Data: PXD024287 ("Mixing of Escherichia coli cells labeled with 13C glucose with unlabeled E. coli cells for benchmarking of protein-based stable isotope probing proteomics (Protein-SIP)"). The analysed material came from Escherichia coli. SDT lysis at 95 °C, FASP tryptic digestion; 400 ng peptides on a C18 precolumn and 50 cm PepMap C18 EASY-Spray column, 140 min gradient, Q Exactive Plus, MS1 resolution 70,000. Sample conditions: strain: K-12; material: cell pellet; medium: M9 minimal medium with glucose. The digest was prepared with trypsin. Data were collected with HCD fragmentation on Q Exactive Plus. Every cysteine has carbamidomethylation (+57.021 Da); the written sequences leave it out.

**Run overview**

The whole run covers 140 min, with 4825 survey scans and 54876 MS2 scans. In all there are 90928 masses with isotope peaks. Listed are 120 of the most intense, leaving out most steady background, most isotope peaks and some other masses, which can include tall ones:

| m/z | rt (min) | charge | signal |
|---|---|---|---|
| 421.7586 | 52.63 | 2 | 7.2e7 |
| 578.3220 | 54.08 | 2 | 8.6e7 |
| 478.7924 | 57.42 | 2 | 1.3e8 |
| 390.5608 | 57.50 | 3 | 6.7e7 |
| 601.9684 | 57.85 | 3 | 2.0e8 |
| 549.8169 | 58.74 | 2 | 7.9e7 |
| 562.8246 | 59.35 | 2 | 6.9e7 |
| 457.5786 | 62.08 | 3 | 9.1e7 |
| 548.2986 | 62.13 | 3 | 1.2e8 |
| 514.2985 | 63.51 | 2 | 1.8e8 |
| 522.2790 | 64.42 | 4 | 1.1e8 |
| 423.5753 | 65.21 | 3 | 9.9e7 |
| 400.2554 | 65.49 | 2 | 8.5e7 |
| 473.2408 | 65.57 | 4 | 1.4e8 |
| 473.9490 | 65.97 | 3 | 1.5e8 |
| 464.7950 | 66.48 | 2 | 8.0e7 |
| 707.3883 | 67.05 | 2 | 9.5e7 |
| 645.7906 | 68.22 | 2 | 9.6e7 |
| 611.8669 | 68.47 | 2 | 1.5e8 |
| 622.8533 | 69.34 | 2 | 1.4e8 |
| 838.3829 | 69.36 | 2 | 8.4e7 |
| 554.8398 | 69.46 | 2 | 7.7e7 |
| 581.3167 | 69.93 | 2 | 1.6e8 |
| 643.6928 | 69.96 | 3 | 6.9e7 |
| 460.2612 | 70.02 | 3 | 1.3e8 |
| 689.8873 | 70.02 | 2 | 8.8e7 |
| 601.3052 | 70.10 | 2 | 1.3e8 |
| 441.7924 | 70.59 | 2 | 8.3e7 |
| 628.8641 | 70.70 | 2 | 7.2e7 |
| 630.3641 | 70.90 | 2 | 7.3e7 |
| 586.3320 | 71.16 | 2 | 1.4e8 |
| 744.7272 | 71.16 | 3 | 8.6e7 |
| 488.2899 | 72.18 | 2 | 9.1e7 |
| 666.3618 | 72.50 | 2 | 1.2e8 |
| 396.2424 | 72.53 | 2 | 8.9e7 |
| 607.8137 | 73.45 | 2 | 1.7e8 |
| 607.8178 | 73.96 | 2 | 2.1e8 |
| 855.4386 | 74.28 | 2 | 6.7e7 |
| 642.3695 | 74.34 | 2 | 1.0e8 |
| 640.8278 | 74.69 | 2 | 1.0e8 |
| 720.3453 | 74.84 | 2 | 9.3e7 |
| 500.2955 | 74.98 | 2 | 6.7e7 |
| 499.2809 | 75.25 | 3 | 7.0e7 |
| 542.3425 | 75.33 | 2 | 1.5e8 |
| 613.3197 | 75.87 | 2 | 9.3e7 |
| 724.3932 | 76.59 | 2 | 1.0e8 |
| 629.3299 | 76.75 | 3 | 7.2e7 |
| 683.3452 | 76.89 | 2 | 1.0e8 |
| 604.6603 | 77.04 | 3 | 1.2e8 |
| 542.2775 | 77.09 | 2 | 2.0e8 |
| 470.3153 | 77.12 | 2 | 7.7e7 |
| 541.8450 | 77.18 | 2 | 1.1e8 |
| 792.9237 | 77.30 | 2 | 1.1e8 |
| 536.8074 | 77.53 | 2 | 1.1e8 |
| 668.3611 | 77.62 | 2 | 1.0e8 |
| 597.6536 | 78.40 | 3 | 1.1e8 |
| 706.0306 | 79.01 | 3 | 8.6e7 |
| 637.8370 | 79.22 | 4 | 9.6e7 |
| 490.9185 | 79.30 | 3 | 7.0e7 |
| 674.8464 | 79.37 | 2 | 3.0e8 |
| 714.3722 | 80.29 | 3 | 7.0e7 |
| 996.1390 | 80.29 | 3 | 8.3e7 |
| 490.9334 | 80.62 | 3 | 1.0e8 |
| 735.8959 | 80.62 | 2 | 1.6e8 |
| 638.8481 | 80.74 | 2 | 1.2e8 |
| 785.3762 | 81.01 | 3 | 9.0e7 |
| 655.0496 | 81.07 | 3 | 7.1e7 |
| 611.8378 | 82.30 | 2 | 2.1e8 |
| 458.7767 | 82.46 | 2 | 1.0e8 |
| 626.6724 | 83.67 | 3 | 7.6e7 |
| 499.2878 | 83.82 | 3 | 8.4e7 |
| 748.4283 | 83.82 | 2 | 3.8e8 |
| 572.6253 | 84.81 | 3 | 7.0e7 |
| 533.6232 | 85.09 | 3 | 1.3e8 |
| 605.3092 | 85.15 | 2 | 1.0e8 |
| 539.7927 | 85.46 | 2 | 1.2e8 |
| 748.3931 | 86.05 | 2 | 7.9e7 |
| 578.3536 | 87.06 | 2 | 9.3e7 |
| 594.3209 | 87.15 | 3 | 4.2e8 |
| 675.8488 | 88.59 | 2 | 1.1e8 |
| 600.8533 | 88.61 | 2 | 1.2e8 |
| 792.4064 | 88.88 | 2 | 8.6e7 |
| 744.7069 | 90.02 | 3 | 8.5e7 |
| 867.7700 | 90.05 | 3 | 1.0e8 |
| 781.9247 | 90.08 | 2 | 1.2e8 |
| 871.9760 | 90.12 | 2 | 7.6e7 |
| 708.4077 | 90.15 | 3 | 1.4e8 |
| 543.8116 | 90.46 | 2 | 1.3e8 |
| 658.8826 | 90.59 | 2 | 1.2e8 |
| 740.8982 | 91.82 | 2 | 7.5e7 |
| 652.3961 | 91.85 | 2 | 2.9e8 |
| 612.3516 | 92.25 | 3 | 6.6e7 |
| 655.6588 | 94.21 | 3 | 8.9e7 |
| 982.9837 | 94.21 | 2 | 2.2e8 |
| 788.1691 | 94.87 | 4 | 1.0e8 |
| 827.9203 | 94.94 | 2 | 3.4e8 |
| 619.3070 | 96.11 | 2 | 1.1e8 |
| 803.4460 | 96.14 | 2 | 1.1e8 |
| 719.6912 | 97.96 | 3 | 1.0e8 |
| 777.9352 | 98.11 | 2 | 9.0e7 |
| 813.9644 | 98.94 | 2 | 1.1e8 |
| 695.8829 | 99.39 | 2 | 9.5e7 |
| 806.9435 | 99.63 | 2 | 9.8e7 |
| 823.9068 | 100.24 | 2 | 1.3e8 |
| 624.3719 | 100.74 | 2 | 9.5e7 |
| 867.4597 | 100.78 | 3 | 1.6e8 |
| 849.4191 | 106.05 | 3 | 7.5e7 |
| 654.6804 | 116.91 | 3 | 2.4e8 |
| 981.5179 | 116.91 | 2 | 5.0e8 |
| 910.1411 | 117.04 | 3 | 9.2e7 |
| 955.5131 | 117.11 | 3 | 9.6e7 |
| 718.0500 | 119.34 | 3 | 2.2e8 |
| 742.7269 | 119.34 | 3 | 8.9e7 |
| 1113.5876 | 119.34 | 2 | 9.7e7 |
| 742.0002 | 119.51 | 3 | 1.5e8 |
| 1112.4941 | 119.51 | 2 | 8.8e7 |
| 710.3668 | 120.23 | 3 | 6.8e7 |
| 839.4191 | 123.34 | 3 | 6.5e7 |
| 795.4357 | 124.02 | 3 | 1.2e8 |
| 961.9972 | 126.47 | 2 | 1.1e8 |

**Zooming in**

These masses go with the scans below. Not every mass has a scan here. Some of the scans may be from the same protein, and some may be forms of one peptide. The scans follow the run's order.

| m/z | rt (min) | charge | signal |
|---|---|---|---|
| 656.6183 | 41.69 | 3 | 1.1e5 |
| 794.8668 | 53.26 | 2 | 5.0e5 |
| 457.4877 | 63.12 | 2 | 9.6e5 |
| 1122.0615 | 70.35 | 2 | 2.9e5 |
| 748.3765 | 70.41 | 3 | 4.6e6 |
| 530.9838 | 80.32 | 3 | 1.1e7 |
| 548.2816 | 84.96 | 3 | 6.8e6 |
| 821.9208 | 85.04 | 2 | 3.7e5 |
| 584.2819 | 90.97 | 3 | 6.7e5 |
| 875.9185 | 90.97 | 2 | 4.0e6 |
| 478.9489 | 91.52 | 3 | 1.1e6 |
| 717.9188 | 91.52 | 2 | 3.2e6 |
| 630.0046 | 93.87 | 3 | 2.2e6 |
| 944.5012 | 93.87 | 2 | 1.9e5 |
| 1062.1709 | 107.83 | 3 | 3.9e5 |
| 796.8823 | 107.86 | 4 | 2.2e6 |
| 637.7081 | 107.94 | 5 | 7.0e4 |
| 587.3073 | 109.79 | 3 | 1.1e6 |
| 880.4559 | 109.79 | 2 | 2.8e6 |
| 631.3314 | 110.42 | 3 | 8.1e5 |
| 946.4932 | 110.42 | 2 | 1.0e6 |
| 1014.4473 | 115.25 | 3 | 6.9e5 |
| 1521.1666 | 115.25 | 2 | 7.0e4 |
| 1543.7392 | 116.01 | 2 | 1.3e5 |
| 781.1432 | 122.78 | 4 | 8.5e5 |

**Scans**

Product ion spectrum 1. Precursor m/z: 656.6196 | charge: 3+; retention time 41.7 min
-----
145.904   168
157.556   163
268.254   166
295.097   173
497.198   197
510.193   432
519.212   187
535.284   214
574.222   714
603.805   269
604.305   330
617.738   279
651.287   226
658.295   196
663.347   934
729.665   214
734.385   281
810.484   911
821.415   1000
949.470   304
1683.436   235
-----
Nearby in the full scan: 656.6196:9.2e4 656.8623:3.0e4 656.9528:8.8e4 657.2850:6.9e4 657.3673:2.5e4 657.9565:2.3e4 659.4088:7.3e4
Peptide call: no confident match

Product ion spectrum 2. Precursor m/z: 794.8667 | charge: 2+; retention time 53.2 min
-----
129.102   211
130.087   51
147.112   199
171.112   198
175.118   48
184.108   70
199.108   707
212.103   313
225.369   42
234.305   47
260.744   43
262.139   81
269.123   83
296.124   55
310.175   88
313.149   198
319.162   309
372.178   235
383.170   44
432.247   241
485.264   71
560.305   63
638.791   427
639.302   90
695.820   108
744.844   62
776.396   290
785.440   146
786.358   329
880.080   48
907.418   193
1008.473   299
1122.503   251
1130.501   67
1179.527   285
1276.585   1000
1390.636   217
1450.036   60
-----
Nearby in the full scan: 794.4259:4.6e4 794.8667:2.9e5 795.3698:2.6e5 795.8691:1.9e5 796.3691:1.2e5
Peptide call: TPNPGNTMSEQLGDK, probability 99%
Peak annotations: {"1276.585": "y12", "199.108": "b2", "638.791": "y12^2", "786.358": "prec-17^2", "212.103": "PN internal", "319.162": "y3", "1008.473": "y9", "1179.527": "y11", "1122.503": "y10", "432.247": "y4", "1390.636": "y13", "129.102": "y1-18", "147.112": "y1", "313.149": "b3", "171.112": "a2", "907.418": "y8", "695.820": "y13^2", "269.123": "NPG internal", "262.139": "y2", "184.108": "PN-28 internal", "560.305": "y5", "296.124": "b3-17", "130.087": "y1-17", "383.170": "NPGN internal"}

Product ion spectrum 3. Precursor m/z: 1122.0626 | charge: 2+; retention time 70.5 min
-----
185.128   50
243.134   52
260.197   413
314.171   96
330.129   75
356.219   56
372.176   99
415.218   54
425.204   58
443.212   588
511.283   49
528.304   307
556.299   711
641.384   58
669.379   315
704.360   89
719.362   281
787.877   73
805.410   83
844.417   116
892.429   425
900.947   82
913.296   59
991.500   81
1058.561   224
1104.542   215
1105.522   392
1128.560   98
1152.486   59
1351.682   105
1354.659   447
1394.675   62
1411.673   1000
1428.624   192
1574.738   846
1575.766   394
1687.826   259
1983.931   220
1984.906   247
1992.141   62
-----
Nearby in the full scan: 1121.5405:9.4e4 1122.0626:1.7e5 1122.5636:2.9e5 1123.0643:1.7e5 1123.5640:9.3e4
Peptide call: LAEEIIYGPEHVSTGASNDIK, probability 99%
Peak annotations: {"1411.673": "y14", "1574.738": "y15", "556.299": "b5", "443.212": "b4", "1354.659": "y13", "892.429": "y9", "260.197": "y2", "669.379": "b6", "528.304": "a5", "1687.826": "y16", "1983.931": "b19", "844.417": "y16^2", "1351.682": "b12", "372.176": "EEI internal", "1128.560": "y11", "314.171": "b3", "704.360": "y7", "805.410": "y8", "900.947": "y17^2", "991.500": "y10", "330.129": "AEE internal", "787.877": "y15^2", "641.384": "a6", "425.204": "b4-18", "356.219": "EII internal", "415.218": "a4", "243.134": "EI internal", "185.128": "b2"}

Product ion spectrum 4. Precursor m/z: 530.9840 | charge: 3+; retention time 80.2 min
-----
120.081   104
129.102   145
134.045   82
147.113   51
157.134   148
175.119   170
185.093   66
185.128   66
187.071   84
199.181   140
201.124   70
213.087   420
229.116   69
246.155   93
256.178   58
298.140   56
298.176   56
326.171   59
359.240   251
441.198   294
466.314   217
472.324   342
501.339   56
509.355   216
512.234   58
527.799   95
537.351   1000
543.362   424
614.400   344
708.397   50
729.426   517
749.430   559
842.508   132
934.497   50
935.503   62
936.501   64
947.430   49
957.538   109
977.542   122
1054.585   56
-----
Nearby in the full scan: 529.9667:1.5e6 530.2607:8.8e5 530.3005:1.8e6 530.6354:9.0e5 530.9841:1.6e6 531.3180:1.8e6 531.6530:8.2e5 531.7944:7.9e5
Peptide call: RVPLAPDIDAAIIAR, probability 99%
Peak annotations: {"537.351": "b5", "749.430": "b7", "729.426": "y7", "543.362": "y5", "213.087": "PD internal", "614.400": "y6", "472.324": "y4", "441.198": "PDID internal", "359.240": "y3", "466.314": "b4", "509.355": "a5", "175.119": "y1", "157.134": "LA-28 internal", "842.508": "y8", "977.542": "b9", "957.538": "y9", "120.081": "b2-17^2", "527.799": "y10^2", "246.155": "y2", "187.071": "DA internal", "185.128": "LA internal", "185.093": "PD-28 internal", "326.171": "PDI internal", "256.178": "b2", "512.234": "PDIDA internal", "1054.585": "y10"}

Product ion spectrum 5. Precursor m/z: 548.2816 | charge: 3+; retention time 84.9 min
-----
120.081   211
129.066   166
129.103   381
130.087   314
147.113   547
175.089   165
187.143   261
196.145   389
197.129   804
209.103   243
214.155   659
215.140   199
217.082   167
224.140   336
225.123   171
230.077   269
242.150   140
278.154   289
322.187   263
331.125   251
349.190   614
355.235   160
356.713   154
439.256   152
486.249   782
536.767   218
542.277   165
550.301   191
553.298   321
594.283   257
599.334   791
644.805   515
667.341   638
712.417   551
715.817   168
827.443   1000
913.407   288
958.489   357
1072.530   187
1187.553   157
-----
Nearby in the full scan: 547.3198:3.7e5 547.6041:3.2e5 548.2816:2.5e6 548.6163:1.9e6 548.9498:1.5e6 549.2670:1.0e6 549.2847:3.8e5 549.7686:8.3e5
Peptide call: QLLTDNMDILHAMK, probability 99%
Peak annotations: {"827.443": "y7", "197.129": "LT-18 internal", "599.334": "y5", "486.249": "y4", "214.155": "a2", "667.341": "b6-18", "349.190": "y3", "712.417": "y6", "147.113": "y1", "644.805": "y11^2", "129.103": "y1-18", "958.489": "y8", "224.140": "b2-18", "553.298": "b5-18", "130.087": "y1-17", "278.154": "y2", "913.407": "b8-18", "230.077": "DN internal", "322.187": "LHA internal", "187.143": "LT-28 internal", "594.283": "y10^2", "331.125": "TDN internal", "209.103": "HA internal", "536.767": "y9^2", "215.140": "LT internal", "1072.530": "y9", "225.123": "b2-17", "217.082": "TD internal", "542.277": "prec-18^3", "355.235": "b3", "1187.553": "y10", "356.713": "y6^2", "439.256": "b4-17", "242.150": "b2"}

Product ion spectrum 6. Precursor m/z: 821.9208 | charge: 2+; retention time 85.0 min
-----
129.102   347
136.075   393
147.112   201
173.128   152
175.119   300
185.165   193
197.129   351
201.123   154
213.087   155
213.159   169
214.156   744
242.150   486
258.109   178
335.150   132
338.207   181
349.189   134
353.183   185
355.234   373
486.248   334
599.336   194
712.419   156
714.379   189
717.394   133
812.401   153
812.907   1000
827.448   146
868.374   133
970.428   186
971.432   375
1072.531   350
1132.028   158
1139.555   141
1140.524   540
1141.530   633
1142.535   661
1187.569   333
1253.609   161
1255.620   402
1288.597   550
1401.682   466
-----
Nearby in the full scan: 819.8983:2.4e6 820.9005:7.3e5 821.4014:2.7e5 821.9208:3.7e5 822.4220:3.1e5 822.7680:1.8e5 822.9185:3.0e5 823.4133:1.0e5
Same neutral mass as scan 5, in a different charge state and at about the same time. Shared peaks include that scan's y1, y3, y4, y5, y6, y7, y9 and y10.
Peptide call: QLLTDNMDILHAMK, probability 99%
Peak annotations: {"812.907": "prec-18^2", "214.156": "a2", "1288.597": "y11", "242.150": "b2", "1401.682": "y12", "355.234": "b3", "1072.531": "y9", "129.102": "y1-18", "486.248": "y4", "1187.569": "y10", "147.112": "y1", "599.336": "y5", "338.207": "b3-17", "712.419": "y6", "827.448": "y7", "349.189": "y3"}

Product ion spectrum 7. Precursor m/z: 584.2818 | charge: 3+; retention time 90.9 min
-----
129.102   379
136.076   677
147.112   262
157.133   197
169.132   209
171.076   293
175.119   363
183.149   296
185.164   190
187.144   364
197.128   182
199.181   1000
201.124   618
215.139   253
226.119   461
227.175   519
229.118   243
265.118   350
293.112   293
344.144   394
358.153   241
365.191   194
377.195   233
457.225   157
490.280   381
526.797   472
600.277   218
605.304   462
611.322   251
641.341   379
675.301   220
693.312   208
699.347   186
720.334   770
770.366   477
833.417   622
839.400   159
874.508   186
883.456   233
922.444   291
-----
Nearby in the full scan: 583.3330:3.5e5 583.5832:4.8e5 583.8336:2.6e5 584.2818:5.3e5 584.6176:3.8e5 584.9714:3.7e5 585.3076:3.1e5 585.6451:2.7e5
Peptide call: YETIDAPQIDDLMAR, probability 99%
Peak annotations: {"720.334": "y6", "136.076": "imm. Y", "833.417": "y7", "605.304": "y5", "344.144": "IDD internal", "490.280": "y4", "175.119": "y1", "265.118": "a2", "293.112": "b2", "377.195": "y3", "675.301": "b6-18", "693.312": "b6", "457.225": "IDDL internal"}

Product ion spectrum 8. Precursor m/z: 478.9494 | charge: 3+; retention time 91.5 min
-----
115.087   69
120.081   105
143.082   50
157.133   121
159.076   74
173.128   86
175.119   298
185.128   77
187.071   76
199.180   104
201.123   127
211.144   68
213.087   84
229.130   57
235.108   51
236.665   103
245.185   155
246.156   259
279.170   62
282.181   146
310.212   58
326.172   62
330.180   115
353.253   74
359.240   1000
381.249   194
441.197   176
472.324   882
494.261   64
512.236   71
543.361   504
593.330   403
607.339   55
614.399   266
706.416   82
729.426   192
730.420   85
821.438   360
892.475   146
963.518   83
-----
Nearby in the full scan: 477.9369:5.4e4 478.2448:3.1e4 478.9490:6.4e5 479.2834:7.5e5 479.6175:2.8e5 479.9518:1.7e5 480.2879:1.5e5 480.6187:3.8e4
Against scan 4, the neutral mass is about 156.10 Da lighter. Shared peaks include that scan's y1, y2, y3, y4, y5, y6 and y7. Moved by the same mass: scan 4's b4 to 310.212 (b3 here), b5 to 381.249 (b4 here), b7 to 593.330 (b6 here), b9 to 821.438 (b8 here).
Peptide call: VPLAPDIDAAIIAR, probability 98%
Peak annotations: {"359.240": "y3", "472.324": "y4", "543.361": "y5", "593.330": "b6", "821.438": "b8", "175.119": "y1", "614.399": "y6", "246.156": "y2", "381.249": "b4", "729.426": "y7", "441.197": "PDID internal", "282.181": "PLA internal", "892.475": "b9", "157.133": "LA-28 internal", "236.665": "y4^2", "213.087": "PD internal", "963.518": "b10", "706.416": "b7", "185.128": "LA internal", "187.071": "DA internal", "353.253": "a4", "159.076": "DA-28 internal", "512.236": "PDIDA internal", "115.087": "AA-28 internal", "211.144": "PL internal", "494.261": "PLAPD internal", "326.172": "PDI internal", "310.212": "b3", "229.130": "y2-17", "143.082": "AA internal"}

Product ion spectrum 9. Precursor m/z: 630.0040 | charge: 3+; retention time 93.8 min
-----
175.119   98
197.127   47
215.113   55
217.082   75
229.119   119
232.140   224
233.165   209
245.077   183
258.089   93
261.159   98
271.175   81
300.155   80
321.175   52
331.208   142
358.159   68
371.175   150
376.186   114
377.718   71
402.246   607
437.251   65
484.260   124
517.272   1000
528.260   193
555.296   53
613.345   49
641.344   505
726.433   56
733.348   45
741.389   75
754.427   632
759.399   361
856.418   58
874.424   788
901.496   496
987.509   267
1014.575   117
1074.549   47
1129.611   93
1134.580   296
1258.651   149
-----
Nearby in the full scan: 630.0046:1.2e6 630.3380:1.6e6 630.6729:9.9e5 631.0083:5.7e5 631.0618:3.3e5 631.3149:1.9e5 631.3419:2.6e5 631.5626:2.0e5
Peptide call: KAAPCIIFIDEIDAVGR, probability 99%
Peak annotations: {"517.272": "y5", "874.424": "y8", "754.427": "b7", "402.246": "y4", "641.344": "b6", "901.496": "b8", "759.399": "y7", "1134.580": "y10", "987.509": "y9", "232.140": "y2", "233.165": "IF-28 internal", "528.260": "b5", "245.077": "DE internal", "371.175": "PCI internal", "1258.651": "b11", "331.208": "y3", "484.260": "PCII internal", "229.119": "ID internal", "1014.575": "b9", "376.186": "FID internal", "175.119": "y1", "261.159": "IF internal", "1129.611": "b10", "258.089": "PC internal", "271.175": "b3", "300.155": "IDA internal", "741.389": "y7-18", "217.082": "DE-28 internal", "377.718": "b7^2", "358.159": "IDE internal", "856.418": "y8-18", "726.433": "a7", "215.113": "y2-17", "321.175": "b6^2", "613.345": "a6"}

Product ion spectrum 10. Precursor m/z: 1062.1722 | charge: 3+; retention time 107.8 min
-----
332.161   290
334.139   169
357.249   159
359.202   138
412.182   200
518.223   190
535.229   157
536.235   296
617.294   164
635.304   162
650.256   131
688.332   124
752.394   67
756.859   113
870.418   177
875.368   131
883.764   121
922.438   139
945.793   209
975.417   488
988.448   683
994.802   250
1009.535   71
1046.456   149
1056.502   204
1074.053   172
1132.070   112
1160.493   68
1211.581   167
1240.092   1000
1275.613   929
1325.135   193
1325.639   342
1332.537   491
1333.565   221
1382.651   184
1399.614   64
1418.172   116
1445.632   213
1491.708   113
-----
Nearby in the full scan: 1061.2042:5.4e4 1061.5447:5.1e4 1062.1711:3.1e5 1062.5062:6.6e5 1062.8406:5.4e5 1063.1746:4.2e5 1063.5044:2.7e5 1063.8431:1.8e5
Peptide call: TTFADVAGCDEAKEEVAELVEYLREPSR, probability 90%
Peak annotations: {"1240.092": "y21^2", "1275.613": "y22^2", "1325.639": "y23^2 13C", "536.235": "b5", "332.161": "b3-18", "1056.502": "prec-17^3", "1325.135": "y23^2", "518.223": "b5-18", "1382.651": "y24^2", "1074.053": "y18^2", "334.139": "FAD internal", "1211.581": "y20^2", "617.294": "b6-18", "635.304": "b6", "359.202": "y3", "688.332": "b7-18", "1418.172": "y25^2", "1491.708": "y26^2", "1009.535": "y17^2"}

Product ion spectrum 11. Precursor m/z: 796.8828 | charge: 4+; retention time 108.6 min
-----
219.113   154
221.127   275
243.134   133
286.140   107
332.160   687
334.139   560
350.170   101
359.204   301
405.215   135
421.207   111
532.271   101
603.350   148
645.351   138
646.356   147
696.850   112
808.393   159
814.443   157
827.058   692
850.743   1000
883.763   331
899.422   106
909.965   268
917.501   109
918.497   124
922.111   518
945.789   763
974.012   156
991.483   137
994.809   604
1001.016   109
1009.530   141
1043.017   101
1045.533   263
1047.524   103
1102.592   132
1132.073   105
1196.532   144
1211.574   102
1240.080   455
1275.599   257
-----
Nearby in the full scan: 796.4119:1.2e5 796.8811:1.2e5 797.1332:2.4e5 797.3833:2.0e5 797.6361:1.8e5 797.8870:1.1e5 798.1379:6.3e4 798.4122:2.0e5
Same neutral mass as scan 10, in a different charge state. Shared peaks include scan 10's y3, y17^2, y20^2, y21^2 and y22^2.
Peptide call: TTFADVAGCDEAKEEVAELVEYLREPSR, probability 90%
Peak annotations: {"850.743": "y22^3", "945.789": "y25^3", "827.058": "y21^3", "332.160": "b3-18", "994.809": "y26^3", "334.139": "FAD internal", "922.111": "y24^3", "1240.080": "y21^2", "883.763": "y23^3", "359.204": "y3", "909.965": "y15^2", "1275.599": "y22^2", "974.012": "y16^2", "219.113": "FA internal", "1009.530": "y17^2", "243.134": "EL internal", "421.207": "b4", "1001.016": "y17-17^2", "286.140": "ADV internal", "1211.574": "y20^2", "350.170": "b3"}

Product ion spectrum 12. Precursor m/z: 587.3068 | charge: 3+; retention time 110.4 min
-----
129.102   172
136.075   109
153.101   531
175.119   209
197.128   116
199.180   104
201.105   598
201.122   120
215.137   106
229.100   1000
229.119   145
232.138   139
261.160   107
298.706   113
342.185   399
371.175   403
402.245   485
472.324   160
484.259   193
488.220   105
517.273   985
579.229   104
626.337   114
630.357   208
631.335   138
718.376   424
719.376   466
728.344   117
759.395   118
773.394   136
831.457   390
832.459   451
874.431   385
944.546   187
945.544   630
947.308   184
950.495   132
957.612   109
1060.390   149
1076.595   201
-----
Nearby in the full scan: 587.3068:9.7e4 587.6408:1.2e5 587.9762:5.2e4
Compared with scan 9, the neutral mass is about 128.09 Da lighter. The peaks in common include scan 9's y1, y2, y4, y5, y7 and y8. Shifted by that mass: scan 9's b7 to 626.337 (b6 here), b8 to 773.394 (b7 here).
Peptide call: AAPCIIFIDEIDAVGR, probability 99%
Peak annotations: {"517.273": "y5", "402.245": "y4", "371.175": "PCI internal", "874.431": "y8", "175.119": "y1", "630.357": "y6", "484.259": "PCII internal", "232.138": "y2", "773.394": "b7", "759.395": "y7", "626.337": "b6"}

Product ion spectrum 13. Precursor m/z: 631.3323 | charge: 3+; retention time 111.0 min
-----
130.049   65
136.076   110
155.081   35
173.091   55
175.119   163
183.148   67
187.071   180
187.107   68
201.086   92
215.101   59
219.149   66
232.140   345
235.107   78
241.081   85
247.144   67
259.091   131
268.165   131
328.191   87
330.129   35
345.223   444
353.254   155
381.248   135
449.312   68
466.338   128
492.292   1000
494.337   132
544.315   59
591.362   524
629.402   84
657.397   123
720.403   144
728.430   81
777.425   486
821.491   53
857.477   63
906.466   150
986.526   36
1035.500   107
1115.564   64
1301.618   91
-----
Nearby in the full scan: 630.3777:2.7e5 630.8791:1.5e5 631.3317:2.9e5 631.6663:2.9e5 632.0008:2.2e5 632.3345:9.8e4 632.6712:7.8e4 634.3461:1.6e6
Peptide call: LGPLLYAEEEGEVFLGR, probability 99%
Peak annotations: {"492.292": "y4", "591.362": "y5", "777.425": "y7", "345.223": "y3", "232.140": "y2", "187.071": "EG internal", "175.119": "y1", "353.254": "a4", "906.466": "y8", "720.403": "y6", "381.248": "b4", "494.337": "b5", "259.091": "EE internal", "268.165": "b3", "466.338": "a5", "657.397": "b6", "136.076": "imm. Y", "1035.500": "y9", "201.086": "AE internal", "1301.618": "b12", "241.081": "EE-18 internal", "629.402": "a6", "728.430": "b7", "235.107": "YA internal", "247.144": "VF internal", "219.149": "VF-28 internal", "1115.564": "b10", "857.477": "b8", "173.091": "AE-28 internal", "986.526": "b9", "155.081": "GP internal", "330.129": "AEE internal"}

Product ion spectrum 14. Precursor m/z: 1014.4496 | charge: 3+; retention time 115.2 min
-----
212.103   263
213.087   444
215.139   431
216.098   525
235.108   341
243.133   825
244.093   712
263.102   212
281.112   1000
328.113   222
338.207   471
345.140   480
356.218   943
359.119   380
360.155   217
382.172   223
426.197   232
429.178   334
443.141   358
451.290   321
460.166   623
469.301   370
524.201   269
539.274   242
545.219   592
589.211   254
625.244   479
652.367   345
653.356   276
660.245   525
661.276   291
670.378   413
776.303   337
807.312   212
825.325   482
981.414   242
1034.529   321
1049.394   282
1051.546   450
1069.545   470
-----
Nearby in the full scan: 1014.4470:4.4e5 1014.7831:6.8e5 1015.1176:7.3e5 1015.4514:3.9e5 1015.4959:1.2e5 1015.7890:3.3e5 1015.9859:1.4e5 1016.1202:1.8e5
Peptide call: ELLLSNPNSTPDFSVDDSEGVAETNEDF, probability 90%
Peak annotations: {"281.112": "y2", "356.218": "b3", "243.133": "b2", "244.093": "NE internal", "460.166": "TNED internal", "216.098": "TN internal", "825.325": "y7", "345.140": "ETN internal", "625.244": "y5", "338.207": "b3-18", "1069.545": "b10", "1051.546": "b10-18", "213.087": "PD internal", "215.139": "a2", "670.378": "b6", "359.119": "NED internal", "469.301": "b4", "652.367": "b6-18", "235.108": "FS internal", "451.290": "b4-18", "653.356": "b6-17", "524.201": "y4", "212.103": "NP internal", "981.414": "y9", "360.155": "PDF internal", "807.312": "y7-18", "263.102": "y2-18"}

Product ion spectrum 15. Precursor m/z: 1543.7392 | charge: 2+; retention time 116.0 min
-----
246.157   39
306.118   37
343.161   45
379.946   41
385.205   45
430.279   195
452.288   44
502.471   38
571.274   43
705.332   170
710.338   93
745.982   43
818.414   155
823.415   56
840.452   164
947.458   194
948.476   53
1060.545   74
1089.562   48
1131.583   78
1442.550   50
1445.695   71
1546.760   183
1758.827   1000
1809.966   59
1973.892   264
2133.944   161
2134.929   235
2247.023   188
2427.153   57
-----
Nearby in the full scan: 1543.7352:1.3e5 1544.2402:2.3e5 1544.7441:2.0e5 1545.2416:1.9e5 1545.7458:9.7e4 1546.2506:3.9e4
Peptide call: LGVDIDNLLCSQPDTGEQALEICDALAR, probability 99%
Peak annotations: {"1758.827": "y16", "1973.892": "y18", "2134.929": "y19 13C", "430.279": "y4", "947.458": "y8", "2247.023": "y20", "1546.760": "y14", "705.332": "y6", "840.452": "b8", "2133.944": "y19", "818.414": "y7", "710.338": "b7-17", "1131.583": "y10", "1060.545": "y9", "1445.695": "y13", "823.415": "b8-17", "385.205": "b4", "343.161": "IDN internal", "246.157": "y2"}

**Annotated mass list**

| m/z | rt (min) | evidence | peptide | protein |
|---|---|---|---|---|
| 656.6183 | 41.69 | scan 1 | unknown | - |
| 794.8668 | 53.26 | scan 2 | TPNPGNTMSEQLGDK | ftsH |
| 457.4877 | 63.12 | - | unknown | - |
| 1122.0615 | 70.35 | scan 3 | LAEEIIYGPEHVSTGASNDIK | ftsH |
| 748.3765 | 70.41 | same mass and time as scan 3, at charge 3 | LAEEIIYGPEHVSTGASNDIK | ftsH |
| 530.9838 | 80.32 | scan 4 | RVPLAPDIDAAIIAR | ftsH |
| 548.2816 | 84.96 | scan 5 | QLLTDNMDILHAMK | ftsH |
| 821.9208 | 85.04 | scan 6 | QLLTDNMDILHAMK | ftsH |
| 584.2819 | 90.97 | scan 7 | YETIDAPQIDDLMAR | ftsH |
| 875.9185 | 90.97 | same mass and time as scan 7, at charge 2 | YETIDAPQIDDLMAR | ftsH |
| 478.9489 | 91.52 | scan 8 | VPLAPDIDAAIIAR | ftsH |
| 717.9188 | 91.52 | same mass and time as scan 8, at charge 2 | VPLAPDIDAAIIAR | ftsH |
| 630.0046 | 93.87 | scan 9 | KAAPCIIFIDEIDAVGR | ftsH |
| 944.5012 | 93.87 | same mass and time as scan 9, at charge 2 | KAAPCIIFIDEIDAVGR | ftsH |
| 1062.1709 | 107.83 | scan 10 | TTFADVAGCDEAKEEVAELVEYLREPSR | ftsH |
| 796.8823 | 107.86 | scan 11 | TTFADVAGCDEAKEEVAELVEYLREPSR | ftsH |
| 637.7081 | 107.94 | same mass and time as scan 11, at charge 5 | TTFADVAGCDEAKEEVAELVEYLREPSR | ftsH |
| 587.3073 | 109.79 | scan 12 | AAPCIIFIDEIDAVGR | ftsH |
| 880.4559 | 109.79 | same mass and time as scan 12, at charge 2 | AAPCIIFIDEIDAVGR | ftsH |
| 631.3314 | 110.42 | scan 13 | LGPLLYAEEEGEVFLGR | ftsH |
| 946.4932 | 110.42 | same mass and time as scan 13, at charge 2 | LGPLLYAEEEGEVFLGR | ftsH |
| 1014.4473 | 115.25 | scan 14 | ELLLSNPNSTPDFSVDDSEGVAETNEDF | recA |
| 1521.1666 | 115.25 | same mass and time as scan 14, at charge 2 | ELLLSNPNSTPDFSVDDSEGVAETNEDF | recA |
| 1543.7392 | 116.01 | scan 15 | LGVDIDNLLCSQPDTGEQALEICDALAR | recA |
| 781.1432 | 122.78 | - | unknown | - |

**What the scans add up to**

- Scans 2, 3, 4, 5, 6, 7, 8, 9, 10, 11, 12 and 13: 10 peptides of ATP-dependent zinc metalloprotease FtsH (ftsH, Q8X9L0). These scans cover residues 149-176, 242-258, 337-351, 474-494, 513-529, 562-575, 581-595 and 630-644 of its 644 residues.
- Scans 14 and 15: 2 peptides of Protein RecA (recA, P0A7G8). These scans cover residues 108-135 and 326-353 of its 353 residues.